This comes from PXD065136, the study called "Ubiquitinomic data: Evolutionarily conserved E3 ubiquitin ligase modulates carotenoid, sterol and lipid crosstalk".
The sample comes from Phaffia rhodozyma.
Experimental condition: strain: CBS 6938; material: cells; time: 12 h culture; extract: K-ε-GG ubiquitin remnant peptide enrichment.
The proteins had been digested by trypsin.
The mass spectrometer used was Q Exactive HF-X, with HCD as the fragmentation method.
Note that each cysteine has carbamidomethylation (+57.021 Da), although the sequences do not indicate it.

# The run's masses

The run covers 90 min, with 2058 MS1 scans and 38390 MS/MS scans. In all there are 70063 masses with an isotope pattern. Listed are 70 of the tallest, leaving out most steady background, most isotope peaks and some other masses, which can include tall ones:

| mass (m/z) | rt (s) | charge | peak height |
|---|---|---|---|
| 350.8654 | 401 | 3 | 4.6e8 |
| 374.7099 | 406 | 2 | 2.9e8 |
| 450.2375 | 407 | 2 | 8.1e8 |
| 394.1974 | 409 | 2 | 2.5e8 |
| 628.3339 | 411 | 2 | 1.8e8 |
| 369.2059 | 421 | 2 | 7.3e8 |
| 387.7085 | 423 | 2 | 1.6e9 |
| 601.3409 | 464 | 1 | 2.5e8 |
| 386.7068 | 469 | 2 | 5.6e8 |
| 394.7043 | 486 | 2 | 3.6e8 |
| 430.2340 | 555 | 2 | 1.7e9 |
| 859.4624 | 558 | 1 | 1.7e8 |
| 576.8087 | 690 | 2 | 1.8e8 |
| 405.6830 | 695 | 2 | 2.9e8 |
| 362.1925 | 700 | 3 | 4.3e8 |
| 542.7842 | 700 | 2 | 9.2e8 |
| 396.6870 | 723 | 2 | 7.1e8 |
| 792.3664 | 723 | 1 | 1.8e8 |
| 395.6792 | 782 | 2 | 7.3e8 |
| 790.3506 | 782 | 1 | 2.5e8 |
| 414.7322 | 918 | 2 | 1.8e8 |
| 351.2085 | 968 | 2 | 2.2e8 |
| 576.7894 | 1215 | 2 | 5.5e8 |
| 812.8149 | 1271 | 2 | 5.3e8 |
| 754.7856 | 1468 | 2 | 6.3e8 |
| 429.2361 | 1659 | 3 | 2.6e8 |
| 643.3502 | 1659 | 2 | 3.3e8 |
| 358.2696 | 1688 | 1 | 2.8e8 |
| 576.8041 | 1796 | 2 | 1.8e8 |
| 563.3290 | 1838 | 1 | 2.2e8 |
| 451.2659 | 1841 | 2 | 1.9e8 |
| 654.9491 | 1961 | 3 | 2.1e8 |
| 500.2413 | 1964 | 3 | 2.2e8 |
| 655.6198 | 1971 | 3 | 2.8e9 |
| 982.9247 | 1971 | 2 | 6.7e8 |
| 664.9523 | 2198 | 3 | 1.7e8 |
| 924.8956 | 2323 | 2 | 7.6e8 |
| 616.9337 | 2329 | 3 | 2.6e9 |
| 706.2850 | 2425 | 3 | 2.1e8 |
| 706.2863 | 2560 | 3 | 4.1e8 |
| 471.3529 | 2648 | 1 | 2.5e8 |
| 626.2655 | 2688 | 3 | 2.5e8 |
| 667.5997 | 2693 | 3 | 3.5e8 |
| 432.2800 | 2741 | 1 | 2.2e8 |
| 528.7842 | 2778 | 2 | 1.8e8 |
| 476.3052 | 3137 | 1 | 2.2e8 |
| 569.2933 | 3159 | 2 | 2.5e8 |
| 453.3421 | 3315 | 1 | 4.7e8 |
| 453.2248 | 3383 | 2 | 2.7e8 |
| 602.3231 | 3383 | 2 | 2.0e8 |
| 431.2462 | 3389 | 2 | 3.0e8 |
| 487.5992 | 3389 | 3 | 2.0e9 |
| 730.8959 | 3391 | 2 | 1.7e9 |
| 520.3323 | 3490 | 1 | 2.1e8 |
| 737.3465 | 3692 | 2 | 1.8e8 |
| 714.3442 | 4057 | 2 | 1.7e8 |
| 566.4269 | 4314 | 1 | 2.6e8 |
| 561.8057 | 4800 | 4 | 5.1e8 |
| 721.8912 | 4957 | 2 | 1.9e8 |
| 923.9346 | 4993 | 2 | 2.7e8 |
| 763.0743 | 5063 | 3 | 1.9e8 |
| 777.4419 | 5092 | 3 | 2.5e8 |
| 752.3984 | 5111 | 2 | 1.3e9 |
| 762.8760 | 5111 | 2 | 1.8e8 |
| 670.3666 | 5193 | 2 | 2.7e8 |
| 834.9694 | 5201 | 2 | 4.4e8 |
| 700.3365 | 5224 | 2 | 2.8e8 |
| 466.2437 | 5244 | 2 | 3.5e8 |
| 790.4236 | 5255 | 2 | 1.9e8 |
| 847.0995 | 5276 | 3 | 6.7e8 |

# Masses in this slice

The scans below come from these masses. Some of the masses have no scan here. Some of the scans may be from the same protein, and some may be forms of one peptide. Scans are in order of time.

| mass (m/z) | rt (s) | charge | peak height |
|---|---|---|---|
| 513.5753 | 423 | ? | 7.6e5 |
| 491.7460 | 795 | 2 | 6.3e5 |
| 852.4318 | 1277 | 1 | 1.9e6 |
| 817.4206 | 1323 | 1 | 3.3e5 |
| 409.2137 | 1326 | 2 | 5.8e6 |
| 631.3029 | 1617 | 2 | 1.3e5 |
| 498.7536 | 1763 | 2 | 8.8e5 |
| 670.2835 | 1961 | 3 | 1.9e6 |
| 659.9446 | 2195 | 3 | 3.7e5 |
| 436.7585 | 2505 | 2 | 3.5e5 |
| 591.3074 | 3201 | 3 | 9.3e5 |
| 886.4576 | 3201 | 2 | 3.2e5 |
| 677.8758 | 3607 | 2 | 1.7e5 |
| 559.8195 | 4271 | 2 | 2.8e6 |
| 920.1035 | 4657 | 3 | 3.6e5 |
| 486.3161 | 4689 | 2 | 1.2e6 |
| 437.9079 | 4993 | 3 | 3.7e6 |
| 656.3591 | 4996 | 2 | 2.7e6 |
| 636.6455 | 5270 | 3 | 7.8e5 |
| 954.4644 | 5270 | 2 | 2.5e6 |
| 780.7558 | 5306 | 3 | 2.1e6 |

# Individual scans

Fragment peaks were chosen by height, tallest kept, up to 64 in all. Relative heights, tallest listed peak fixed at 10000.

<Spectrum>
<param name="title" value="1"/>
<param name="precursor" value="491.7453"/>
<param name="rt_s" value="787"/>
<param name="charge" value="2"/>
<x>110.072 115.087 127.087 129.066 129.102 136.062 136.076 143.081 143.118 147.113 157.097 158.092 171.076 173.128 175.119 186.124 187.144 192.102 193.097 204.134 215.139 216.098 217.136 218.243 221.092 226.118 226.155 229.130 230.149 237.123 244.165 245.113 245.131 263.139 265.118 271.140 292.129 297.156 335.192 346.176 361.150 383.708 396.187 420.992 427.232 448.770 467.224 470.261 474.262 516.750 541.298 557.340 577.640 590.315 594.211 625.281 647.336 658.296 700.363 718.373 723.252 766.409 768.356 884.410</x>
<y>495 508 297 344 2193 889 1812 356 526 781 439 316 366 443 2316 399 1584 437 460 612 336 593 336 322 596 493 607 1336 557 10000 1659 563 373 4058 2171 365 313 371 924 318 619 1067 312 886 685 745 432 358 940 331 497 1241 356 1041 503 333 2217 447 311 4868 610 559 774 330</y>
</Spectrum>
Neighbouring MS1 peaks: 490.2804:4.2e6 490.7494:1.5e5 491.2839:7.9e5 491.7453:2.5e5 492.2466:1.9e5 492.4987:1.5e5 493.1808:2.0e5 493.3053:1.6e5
Marked peaks:
- 129.10: y1-H2O+
- 136.08: imm. Y
- 147.11: y1+
- 226.12: int(AGP)
- 237.12: a2+
- 265.12: b2+
- 292.13: int(YAG)
- 335.19: y3+
- 590.32: y6+
- 647.34: y7+
- 700.36: y8-H2O+
- 718.37: y8+
Rank 1: TYAGPSATSK, probability 99%
Source protein: Basic-leucine zipper domain (A0A0F7SSF8, Phaffia rhodozyma)

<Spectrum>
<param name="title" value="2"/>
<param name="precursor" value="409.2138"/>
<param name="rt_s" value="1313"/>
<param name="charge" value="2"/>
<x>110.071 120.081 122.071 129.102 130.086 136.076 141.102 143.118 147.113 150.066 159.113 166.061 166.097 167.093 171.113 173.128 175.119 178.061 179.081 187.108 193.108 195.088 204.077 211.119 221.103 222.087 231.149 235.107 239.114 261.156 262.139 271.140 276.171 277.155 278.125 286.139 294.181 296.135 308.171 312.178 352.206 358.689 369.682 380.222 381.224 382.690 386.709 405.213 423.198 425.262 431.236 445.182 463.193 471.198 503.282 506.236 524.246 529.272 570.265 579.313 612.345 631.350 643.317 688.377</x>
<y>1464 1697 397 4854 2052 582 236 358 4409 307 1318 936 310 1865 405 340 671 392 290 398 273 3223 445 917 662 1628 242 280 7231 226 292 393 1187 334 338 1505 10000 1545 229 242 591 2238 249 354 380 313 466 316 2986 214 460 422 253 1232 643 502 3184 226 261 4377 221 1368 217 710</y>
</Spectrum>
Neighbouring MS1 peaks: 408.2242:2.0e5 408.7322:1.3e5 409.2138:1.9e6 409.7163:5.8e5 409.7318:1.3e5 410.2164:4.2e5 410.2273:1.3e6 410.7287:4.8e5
Marked peaks:
- 110.07: imm. H
- 120.08: imm. F
- 129.10: y1-H2O+
- 130.09: y1-NH3+
- 143.12: int(GI-CO)
- 147.11: y1+
- 167.09: int(HG-CO)
- 171.11: int(GI)
- 195.09: int(HG)
- 211.12: a2+
- 221.10: b2-H2O+
- 239.11: b2+
- 276.17: y2-H2O+
- 277.16: y2-NH3+
- 278.13: b3-H2O+
- 286.14: int(GID)
- 294.18: y2+
- 296.14: b3+
- 308.17: int(HGI)
- 358.69: y6++
- 423.20: int(HGID)
- 506.24: b5-H2O+
- 524.25: b5+
- 579.31: y5+
Rank 1: THGIDFK, probability 99%
Source protein: Isoleucine--tRNA ligase, cytoplasmic (A0A0F7SKY3, Phaffia rhodozyma)

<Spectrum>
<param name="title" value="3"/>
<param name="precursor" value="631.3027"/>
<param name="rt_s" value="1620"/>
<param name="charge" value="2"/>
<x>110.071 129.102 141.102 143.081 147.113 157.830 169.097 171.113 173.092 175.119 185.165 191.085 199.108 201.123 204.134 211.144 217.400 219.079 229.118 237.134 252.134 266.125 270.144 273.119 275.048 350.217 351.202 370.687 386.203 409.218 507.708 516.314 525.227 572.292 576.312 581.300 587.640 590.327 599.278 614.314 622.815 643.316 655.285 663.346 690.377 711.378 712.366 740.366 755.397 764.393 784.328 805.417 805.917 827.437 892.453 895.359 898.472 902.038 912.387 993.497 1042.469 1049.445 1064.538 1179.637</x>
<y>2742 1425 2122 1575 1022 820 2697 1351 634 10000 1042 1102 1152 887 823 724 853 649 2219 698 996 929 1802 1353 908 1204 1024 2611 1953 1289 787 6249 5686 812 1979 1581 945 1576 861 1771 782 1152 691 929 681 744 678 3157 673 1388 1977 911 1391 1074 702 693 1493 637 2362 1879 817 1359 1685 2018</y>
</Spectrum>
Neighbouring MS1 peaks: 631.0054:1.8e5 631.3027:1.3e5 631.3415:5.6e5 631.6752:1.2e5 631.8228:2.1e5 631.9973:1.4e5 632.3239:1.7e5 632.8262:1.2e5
Marked peaks:
- 110.07: imm. H
- 175.12: y1+
- 185.17: a2+
- 350.22: b3+
- 409.22: y3+
- 525.23: y8++
- 655.29: y5+
- 784.33: y6+
- 895.36: y7-NH3+
- 912.39: y7+
- 1049.45: y8+
Rank 1: IVHQEMDAYR, probability 99%
Source protein: Isoleucine--tRNA ligase, cytoplasmic (A0A0F7SKY3, Phaffia rhodozyma)
Probable second peptide in the scan: TPATQTSPQFGK [z=2] - y1+ 147.11, b2+ 199.11, y2+ 204.13, b3+ 270.14, y3+ 351.20, y5+ 576.31, y6+ 663.35, y7+ 764.39, y8+ 892.45, y9+ 993.50, y10+ 1064.54

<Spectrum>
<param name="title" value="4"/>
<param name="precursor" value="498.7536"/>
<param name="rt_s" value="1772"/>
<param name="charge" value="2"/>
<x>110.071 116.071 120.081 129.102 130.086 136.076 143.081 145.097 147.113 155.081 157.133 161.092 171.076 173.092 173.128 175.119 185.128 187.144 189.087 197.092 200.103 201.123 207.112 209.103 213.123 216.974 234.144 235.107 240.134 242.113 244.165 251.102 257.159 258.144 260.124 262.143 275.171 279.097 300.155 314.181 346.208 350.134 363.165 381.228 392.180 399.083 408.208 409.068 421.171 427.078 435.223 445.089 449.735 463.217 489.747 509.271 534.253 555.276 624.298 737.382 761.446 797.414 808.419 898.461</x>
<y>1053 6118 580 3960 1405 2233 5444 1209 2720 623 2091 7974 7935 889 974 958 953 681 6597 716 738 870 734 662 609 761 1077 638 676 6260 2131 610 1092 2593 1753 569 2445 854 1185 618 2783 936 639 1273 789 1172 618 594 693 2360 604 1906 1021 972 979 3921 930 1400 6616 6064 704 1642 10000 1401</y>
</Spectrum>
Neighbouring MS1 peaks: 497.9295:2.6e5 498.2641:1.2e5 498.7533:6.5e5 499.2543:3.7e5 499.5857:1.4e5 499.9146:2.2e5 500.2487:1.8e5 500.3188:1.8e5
Marked peaks:
- 129.10: y1-H2O+
- 130.09: y1-NH3+
- 136.08: imm. Y
- 145.10: int(TA-CO)
- 147.11: y1+
- 155.08: int(TA-H2O)
- 157.13: int(AL-CO)
- 161.09: a2+
- 171.08: b2-H2O+
- 173.09: int(TA)
- 185.13: int(AL)
- 189.09: b2+
- 200.10: int(AQ)
- 207.11: int(YA-CO)
- 235.11: int(YA)
- 242.11: b3-H2O+
- 251.10: int(DY-CO)
- 257.16: y2-H2O+
- 258.14: y2-NH3+
- 260.12: b3+
- 275.17: y2+
- 279.10: int(DY)
- 300.16: int(ALD)
- 346.21: y3+
- 350.13: int(DYA)
- 363.17: int(YAQ)
- 392.18: int(LDY)
- 463.22: int(ALDY)
- 489.75: precursor-H2O++
- 509.27: y4+
- 624.30: y5+
- 737.38: y6+
- 808.42: y7+
Rank 1: STALDYAQK, probability 99%
Source protein: Isoleucine--tRNA ligase, cytoplasmic (A0A0F7SKY3, Phaffia rhodozyma)

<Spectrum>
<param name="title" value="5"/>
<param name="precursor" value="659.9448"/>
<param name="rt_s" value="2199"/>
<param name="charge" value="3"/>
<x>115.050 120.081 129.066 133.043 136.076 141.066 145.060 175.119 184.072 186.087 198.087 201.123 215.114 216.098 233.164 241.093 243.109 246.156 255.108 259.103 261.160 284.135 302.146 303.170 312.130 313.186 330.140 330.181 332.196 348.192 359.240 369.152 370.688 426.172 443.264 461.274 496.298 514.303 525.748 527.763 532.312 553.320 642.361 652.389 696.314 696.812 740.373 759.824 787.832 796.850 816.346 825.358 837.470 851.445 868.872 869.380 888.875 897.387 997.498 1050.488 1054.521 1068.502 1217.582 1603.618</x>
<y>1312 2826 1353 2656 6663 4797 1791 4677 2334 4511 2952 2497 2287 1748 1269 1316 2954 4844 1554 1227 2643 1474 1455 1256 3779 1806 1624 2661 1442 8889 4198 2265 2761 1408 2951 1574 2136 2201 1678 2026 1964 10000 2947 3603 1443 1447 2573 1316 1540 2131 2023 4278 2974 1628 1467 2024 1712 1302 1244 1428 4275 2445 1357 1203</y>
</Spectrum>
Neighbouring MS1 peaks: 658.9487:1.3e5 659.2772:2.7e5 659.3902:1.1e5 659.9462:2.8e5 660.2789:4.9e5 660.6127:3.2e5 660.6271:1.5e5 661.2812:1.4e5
Marked peaks: no ion series assigned
Rank 1: no peptide assigned

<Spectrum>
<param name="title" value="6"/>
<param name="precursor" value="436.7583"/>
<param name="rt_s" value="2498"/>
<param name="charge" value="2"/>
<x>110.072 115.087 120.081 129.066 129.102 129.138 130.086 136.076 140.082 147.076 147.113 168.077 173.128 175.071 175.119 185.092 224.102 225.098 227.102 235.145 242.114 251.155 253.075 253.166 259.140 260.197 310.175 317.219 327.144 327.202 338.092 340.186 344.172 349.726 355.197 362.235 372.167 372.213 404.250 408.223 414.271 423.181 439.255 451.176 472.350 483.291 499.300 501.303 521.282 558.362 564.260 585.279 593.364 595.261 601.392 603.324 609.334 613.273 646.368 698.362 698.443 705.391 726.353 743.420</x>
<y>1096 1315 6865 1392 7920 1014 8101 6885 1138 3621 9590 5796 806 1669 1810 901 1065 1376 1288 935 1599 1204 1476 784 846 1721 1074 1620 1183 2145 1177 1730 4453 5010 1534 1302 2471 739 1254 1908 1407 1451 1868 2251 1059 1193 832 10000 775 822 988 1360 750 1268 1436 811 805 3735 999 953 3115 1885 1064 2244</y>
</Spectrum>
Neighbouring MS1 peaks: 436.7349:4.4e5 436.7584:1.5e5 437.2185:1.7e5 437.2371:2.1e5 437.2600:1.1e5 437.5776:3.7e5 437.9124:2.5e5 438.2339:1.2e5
Marked peaks:
- 129.10: y1-H2O+
- 130.09: y1-NH3+
- 147.08: a2+
- 147.11: y1+
- 175.07: b2+
- 260.20: y2+
- 340.19: int(PEL)
- 349.73: y6++
- 439.26: int(PELV)
- 472.35: y4+
- 601.39: y5+
- 698.44: y6+
Rank 1: SSPELVLK, probability 99%
Source protein: Isoleucine--tRNA ligase, cytoplasmic (A0A0F7SKY3, Phaffia rhodozyma)

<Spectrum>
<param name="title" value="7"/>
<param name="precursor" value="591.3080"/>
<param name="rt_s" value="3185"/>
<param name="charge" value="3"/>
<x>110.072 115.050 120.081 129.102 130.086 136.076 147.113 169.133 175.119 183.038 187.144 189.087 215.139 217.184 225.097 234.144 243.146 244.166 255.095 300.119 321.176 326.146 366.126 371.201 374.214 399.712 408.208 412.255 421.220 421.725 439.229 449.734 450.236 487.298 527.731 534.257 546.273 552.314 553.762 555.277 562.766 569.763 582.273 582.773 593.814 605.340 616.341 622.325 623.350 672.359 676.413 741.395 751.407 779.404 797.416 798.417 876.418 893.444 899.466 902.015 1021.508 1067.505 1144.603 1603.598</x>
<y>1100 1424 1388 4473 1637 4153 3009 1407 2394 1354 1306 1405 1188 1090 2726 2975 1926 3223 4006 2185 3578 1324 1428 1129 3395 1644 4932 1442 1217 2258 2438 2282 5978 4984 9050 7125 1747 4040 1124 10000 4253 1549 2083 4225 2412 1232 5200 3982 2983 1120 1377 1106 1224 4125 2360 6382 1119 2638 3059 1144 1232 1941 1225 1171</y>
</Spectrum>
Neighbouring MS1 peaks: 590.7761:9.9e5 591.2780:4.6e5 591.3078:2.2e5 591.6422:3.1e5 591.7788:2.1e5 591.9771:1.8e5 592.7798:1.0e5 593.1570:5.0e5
Marked peaks:
- 110.07: imm. H
- 136.08: imm. Y
- 175.12: y1+
- 225.10: b2+
- 326.15: b3+
- 374.21: y3+
- 421.22: b4-H2O+
- 439.23: b4+
- 487.30: y4+
- 552.31: b5+
- 605.34: b6-H2O+
- 616.34: y5+
- 623.35: b6+
- 751.41: b7+
- 779.40: y6+
- 876.42: y7-NH3+
- 893.44: y7+
- 1021.51: y8+
Rank 1: SHTLLAQQNYELAQR, probability 99%
Source protein: Tetratricopeptide TPR1 (A0A0F7SG59, Phaffia rhodozyma)

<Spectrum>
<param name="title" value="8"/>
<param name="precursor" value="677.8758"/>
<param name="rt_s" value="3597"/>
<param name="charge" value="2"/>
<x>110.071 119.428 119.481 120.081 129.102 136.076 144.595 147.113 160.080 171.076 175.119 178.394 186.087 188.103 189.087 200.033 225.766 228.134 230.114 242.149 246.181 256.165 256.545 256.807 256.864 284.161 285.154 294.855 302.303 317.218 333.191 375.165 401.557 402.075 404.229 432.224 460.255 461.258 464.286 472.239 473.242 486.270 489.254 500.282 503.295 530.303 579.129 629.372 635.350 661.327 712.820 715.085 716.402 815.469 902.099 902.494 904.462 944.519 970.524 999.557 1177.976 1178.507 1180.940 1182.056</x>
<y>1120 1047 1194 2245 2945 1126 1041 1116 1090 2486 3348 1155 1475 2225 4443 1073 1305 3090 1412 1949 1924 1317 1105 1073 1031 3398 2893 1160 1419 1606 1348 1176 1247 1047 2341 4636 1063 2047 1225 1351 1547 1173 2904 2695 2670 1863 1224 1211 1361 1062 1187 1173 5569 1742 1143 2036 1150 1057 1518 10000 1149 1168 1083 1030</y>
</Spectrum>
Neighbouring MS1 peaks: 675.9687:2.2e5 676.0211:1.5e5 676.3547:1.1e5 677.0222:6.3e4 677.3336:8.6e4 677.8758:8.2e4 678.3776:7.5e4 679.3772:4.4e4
Marked peaks:
- 175.12: y1+
- 242.15: b3+
- 284.16: int(PSV)
- 500.28: y9++
- 530.30: y4+
- 629.37: y5+
- 716.40: y6+
- 815.47: y7+
- 902.49: y8+
- 999.56: y9+
Rank 1: GAINPSVSVLQNR, probability 99%
Source protein: Uncharacterized protein (A0A0F7SF75, Phaffia rhodozyma)

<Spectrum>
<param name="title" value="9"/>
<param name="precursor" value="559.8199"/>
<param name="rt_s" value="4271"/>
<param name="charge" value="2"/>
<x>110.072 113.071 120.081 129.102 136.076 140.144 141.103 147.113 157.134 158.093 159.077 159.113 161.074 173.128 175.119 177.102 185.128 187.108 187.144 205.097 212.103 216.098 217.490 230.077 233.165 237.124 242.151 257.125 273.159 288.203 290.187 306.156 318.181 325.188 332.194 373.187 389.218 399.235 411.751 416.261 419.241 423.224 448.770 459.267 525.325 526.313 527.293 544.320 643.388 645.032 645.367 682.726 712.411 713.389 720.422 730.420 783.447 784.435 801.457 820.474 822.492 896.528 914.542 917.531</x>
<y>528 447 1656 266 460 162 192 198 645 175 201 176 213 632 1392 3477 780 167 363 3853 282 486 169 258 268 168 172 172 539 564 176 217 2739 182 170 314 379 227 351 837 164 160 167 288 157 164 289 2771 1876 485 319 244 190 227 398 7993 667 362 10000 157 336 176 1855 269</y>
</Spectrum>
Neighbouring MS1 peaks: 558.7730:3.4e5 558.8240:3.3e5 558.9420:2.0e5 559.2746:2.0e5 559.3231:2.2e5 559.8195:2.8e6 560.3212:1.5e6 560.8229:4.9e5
Marked peaks:
- 120.08: imm. F
- 157.13: int(IA-CO)
- 158.09: y1-NH3+
- 159.08: int(AS)
- 159.11: int(SV-CO)
- 175.12: y1+
- 177.10: a2+
- 185.13: int(IA)
- 187.11: int(SV)
- 205.10: b2+
- 242.15: int(QL)
- 257.13: int(QQ)
- 288.20: y2+
- 290.19: a3+
- 318.18: b3+
- 332.19: int(FIA)
- 389.22: b4+
- 399.24: y3-NH3+
- 416.26: y3+
- 448.77: y8-H2O++
- 526.31: y4-H2O+
- 527.29: y4-NH3+
- 544.32: y4+
- 643.39: y5+
- 712.41: y6-H2O+
- 713.39: y6-NH3+
- 730.42: y6+
- 783.45: y7-H2O+
- 784.44: y7-NH3+
- 801.46: y7+
- 896.53: y8-H2O+
- 914.54: y8+
Rank 1: GFIASVQQLR, probability 99%
Source protein: Isoleucine--tRNA ligase, cytoplasmic (A0A0F7SKY3, Phaffia rhodozyma)

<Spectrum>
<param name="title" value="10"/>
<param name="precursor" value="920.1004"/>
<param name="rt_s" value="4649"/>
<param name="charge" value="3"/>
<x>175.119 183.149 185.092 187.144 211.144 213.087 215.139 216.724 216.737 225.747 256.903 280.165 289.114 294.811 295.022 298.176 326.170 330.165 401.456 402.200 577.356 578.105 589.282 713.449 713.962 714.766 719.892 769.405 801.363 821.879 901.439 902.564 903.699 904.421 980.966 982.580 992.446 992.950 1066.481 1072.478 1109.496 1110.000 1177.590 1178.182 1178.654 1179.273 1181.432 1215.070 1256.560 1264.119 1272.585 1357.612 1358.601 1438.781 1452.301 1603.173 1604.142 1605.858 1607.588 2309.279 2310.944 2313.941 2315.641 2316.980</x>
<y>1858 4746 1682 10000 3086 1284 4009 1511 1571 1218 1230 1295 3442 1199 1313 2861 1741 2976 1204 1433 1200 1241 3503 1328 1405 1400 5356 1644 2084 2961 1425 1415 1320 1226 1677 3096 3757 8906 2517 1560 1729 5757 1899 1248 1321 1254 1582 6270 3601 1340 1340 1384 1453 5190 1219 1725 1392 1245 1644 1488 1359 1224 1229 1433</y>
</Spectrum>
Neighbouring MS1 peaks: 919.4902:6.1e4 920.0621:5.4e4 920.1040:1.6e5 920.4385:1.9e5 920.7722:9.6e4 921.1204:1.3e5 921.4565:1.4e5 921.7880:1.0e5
Marked peaks:
- 175.12: y1+
- 187.14: a2+
- 215.14: b2+
- 280.17: int(PIS-H2O)
- 298.18: int(PIS)
- 326.17: int(LDP)
- 330.17: b3+
- 589.28: y4+
- 801.36: y6+
- 992.45: y18++
- 992.95: y18++ iso1
- 1072.48: y9+
- 1109.50: y20++
- 1110.00: y20++ iso1
- 1256.56: y11+
- 1357.61: y12+
Rank 1: TLDPISFPTGSHFTPSPSSPDYHNR picked at isotope +1, probability 90%
Source protein: Uncharacterized protein (A0A0F7SF75, Phaffia rhodozyma)

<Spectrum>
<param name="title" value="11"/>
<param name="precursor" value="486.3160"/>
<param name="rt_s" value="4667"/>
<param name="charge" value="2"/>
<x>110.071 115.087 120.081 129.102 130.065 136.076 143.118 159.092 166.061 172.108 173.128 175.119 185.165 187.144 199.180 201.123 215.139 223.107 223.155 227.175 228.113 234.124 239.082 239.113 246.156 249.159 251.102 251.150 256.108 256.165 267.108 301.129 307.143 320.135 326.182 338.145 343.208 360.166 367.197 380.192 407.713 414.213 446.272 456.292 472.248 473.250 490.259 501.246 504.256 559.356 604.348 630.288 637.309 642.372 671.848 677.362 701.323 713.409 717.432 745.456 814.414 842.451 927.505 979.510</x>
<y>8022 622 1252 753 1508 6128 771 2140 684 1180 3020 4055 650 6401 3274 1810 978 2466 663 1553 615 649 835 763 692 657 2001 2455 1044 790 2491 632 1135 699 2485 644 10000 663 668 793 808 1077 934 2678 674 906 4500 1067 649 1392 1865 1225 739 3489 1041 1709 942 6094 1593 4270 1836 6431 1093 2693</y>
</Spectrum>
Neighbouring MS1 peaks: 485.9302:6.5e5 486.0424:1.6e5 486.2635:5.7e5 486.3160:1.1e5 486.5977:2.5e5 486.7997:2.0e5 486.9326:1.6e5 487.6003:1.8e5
Marked peaks:
- 175.12: y1+
- 199.18: a2+
- 227.18: b2+
- 446.27: y4+
- 559.36: y5+
- 745.46: y7+
Rank 1: LLSVITIGR, probability 90%
Source protein: Isoleucine--tRNA ligase, cytoplasmic (A0A0F7SKY3, Phaffia rhodozyma)
Probable second peptide in the scan: LSYLHEAWLPAR [z=3] - b2+ 201.12, y2+ 246.16, y3+ 343.21, y4+ 456.29, y5+ 642.37, y6+ 713.41, b7+ 814.41, y7+ 842.45, y8+ 979.51

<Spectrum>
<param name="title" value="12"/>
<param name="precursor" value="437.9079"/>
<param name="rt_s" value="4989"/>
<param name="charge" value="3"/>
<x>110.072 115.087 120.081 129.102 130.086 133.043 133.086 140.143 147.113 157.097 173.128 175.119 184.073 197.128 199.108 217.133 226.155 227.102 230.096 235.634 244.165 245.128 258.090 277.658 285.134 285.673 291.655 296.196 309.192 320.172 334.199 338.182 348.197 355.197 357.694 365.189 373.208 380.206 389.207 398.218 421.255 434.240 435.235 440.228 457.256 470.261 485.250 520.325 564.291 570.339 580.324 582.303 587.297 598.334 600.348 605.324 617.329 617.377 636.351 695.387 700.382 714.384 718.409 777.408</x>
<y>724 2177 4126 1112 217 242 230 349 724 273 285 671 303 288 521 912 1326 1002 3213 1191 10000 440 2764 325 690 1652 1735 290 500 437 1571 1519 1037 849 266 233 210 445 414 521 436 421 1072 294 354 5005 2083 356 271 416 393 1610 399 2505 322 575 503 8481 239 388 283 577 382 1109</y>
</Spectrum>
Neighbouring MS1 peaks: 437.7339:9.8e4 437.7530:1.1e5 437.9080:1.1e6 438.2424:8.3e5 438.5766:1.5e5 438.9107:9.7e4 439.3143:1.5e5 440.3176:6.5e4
Marked peaks:
- 110.07: imm. H
- 120.08: imm. F
- 129.10: y1-H2O+
- 130.09: y1-NH3+
- 147.11: y1+
- 173.13: a2+
- 199.11: int(PE-CO)
- 217.13: int(PF-CO)
- 226.16: y2-H2O+
- 227.10: int(PE)
- 235.63: y4++
- 244.17: y2+
- 245.13: int(PF)
- 285.13: int(HF)
- 320.17: b3-H2O+
- 338.18: b3+
- 348.20: b6++
- 355.20: y3-H2O+
- 357.69: y6++
- 373.21: y3+
- 398.22: int(IHF)
- 457.26: a4+
- 470.26: y4+
- 485.25: b4+
- 570.34: a5+
- 580.32: b5-H2O+
- 598.33: b5+
- 617.33: y5+
- 695.39: b6+
- 714.38: y6+
Rank 1: SIHFLPFPEPK, probability 99%
Source protein: Isoleucine--tRNA ligase, cytoplasmic (A0A0F7SKY3, Phaffia rhodozyma)

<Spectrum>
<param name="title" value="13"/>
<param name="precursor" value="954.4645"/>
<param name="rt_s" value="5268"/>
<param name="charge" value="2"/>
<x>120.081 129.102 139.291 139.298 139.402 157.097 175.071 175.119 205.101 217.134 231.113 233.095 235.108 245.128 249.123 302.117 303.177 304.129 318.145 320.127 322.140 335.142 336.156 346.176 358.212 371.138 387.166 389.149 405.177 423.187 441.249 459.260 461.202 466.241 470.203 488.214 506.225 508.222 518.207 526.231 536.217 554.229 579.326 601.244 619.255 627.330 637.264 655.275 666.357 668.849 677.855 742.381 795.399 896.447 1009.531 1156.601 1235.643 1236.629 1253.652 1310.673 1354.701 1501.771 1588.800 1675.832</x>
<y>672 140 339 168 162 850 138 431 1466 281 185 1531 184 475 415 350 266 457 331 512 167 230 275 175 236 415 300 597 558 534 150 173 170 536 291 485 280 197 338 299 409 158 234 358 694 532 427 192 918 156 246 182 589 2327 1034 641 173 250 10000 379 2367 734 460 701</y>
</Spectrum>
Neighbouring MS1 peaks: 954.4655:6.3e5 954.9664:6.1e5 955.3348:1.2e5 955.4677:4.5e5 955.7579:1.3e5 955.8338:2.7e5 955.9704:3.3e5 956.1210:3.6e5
Marked peaks:
- 120.08: imm. F
- 175.07: int(SS)
- 175.12: y1+
- 205.10: a2+
- 217.13: int(PF-CO)
- 231.11: int(FT-H2O)
- 233.10: b2+
- 235.11: int(SF)
- 245.13: int(PF)
- 249.12: int(FT)
- 302.12: b3-H2O+
- 303.18: y2+
- 304.13: int(SSF-H2O)
- 318.15: int(SFT-H2O)
- 320.13: b3+
- 322.14: int(SSF)
- 336.16: int(SFT)
- 346.18: int(FTP)
- 358.21: int(PFI)
- 389.15: b4-H2O+
- 423.19: int(SSFT)
- 459.26: int(TPFI)
- 466.24: y3+
- 526.23: a5+
- 536.22: b5-H2O+
- 554.23: b5+
- 579.33: y4+
- 627.33: y10++
- 637.26: b6-H2O+
- 655.28: b6+
- 666.36: y5+
- 668.85: y11-H2O++
- 677.86: y11++
- 742.38: y12-H2O++
- 795.40: y6+
- 896.45: y7+
- 1009.53: y8+
- 1156.60: y9+
- 1235.64: y10-H2O+
- 1236.63: y10-NH3+
- 1253.65: y10+
- 1354.70: y11+
- 1501.77: y12+
- 1588.80: y13+
- 1675.83: y14+
Rank 1: TMSSFTPFITESLYQR, probability 99%
Source protein: Isoleucine--tRNA ligase, cytoplasmic (A0A0F7SKY3, Phaffia rhodozyma)

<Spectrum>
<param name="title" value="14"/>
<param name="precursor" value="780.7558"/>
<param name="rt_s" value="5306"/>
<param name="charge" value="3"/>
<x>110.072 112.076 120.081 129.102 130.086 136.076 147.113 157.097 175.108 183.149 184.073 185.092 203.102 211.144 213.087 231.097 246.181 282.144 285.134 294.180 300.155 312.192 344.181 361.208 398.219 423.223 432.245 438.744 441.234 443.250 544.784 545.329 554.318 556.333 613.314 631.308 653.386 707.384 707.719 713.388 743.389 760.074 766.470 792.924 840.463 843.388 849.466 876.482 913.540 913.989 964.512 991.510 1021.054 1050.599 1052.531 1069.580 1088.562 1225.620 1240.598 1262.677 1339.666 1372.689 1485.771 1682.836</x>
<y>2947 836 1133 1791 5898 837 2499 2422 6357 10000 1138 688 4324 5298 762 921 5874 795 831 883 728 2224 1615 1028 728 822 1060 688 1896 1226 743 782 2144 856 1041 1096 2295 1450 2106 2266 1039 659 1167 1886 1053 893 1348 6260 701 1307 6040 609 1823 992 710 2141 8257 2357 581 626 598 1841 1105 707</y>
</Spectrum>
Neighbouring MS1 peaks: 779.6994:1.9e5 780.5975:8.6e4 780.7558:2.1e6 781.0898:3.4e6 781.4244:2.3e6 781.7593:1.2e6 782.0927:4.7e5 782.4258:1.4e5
Marked peaks:
- 110.07: imm. H
- 120.08: imm. F
- 129.10: y1-H2O+
- 130.09: y1-NH3+
- 136.08: imm. Y
- 147.11: y1+
- 175.11: a2+
- 183.15: int(PL-CO)
- 185.09: b2-H2O+
- 203.10: b2+
- 211.14: int(PL)
- 213.09: int(PD)
- 231.10: int(TE)
- 246.18: y2+
- 282.14: b3-H2O+
- 285.13: int(FH)
- 294.18: int(TPL-H2O)
- 300.16: b3+
- 312.19: int(TPL)
- 344.18: y3-NH3+
- 361.21: y3+
- 398.22: int(IFH)
- 432.25: y4+
- 438.74: y8++
- 441.23: int(PLTE)
- 443.25: int(TELV)
- 544.78: y10++
- 545.33: y5+
- 554.32: int(PLTEL)
- 613.31: y11++
- 631.31: int(PAYLAD)
- 653.39: int(PLTELV)
- 713.39: y19+++
- 743.39: y13++
- 792.92: y14++
- 840.46: y15-H2O++
- 849.47: y15++
- 876.48: y8+
- 913.99: y16++
- 964.51: y17++
- 991.51: y9+
- 1021.05: y18++
- 1069.58: y19++
- 1088.56: y10+
- 1225.62: y11+
- 1372.69: y12+
- 1485.77: y13+
Rank 1: TTPLTELVIFHPDPAYLADVK, probability 99%
Source protein: Isoleucine--tRNA ligase, cytoplasmic (A0A0F7SKY3, Phaffia rhodozyma)

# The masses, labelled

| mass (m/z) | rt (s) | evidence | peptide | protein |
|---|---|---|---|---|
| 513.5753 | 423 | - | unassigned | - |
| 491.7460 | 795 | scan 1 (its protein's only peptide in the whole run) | TYAGPSATSK | Basic-leucine zipper domain (A0A0F7SSF8) (rests on one peptide) |
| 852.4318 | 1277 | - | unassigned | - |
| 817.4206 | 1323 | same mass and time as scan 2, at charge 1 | THGIDFK | Isoleucine--tRNA ligase, cytoplasmic (A0A0F7SKY3) |
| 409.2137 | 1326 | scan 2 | THGIDFK | Isoleucine--tRNA ligase, cytoplasmic (A0A0F7SKY3) |
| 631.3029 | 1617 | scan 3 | IVHQEMDAYR | Isoleucine--tRNA ligase, cytoplasmic (A0A0F7SKY3) |
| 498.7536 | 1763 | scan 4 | STALDYAQK | Isoleucine--tRNA ligase, cytoplasmic (A0A0F7SKY3) |
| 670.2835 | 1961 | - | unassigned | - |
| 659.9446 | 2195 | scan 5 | unassigned | - |
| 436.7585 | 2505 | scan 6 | SSPELVLK | Isoleucine--tRNA ligase, cytoplasmic (A0A0F7SKY3) |
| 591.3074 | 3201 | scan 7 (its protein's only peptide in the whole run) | SHTLLAQQNYELAQR | Tetratricopeptide TPR1 (A0A0F7SG59) (rests on one peptide) |
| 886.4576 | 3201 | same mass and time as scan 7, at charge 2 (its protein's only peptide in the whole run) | SHTLLAQQNYELAQR | Tetratricopeptide TPR1 (A0A0F7SG59) (rests on one peptide) |
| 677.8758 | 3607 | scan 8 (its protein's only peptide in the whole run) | GAINPSVSVLQNR | Uncharacterized protein (A0A0F7SF75) (rests on one peptide) |
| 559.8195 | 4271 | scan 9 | GFIASVQQLR | Isoleucine--tRNA ligase, cytoplasmic (A0A0F7SKY3) |
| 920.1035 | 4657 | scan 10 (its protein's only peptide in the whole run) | TLDPISFPTGSHFTPSPSSPDYHNR picked at isotope +1 | Uncharacterized protein (A0A0F7SF75) (rests on one peptide) |
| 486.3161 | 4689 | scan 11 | LLSVITIGR | Isoleucine--tRNA ligase, cytoplasmic (A0A0F7SKY3) |
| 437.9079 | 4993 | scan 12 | SIHFLPFPEPK | Isoleucine--tRNA ligase, cytoplasmic (A0A0F7SKY3) |
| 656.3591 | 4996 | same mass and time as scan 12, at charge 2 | SIHFLPFPEPK | Isoleucine--tRNA ligase, cytoplasmic (A0A0F7SKY3) |
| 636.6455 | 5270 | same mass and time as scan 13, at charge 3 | TMSSFTPFITESLYQR | Isoleucine--tRNA ligase, cytoplasmic (A0A0F7SKY3) |
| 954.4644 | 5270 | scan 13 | TMSSFTPFITESLYQR | Isoleucine--tRNA ligase, cytoplasmic (A0A0F7SKY3) |
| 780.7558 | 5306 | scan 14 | TTPLTELVIFHPDPAYLADVK | Isoleucine--tRNA ligase, cytoplasmic (A0A0F7SKY3) |

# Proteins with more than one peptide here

- Scans 2, 3, 4, 6, 9, 11, 12, 13 and 14: 9 peptides of Isoleucine--tRNA ligase, cytoplasmic (A0A0F7SKY3, Phaffia rhodozyma). These scans cover residues 684-690, 716-725, 778-793, 810-820, 835-843, 855-875, 994-1001, 1006-1015 and 1054-1062 of its 1115 residues.
- Scans 8 and 10: 2 peptides of Uncharacterized protein (A0A0F7SF75, Phaffia rhodozyma). These scans cover residues 109-146 of its 237 residues.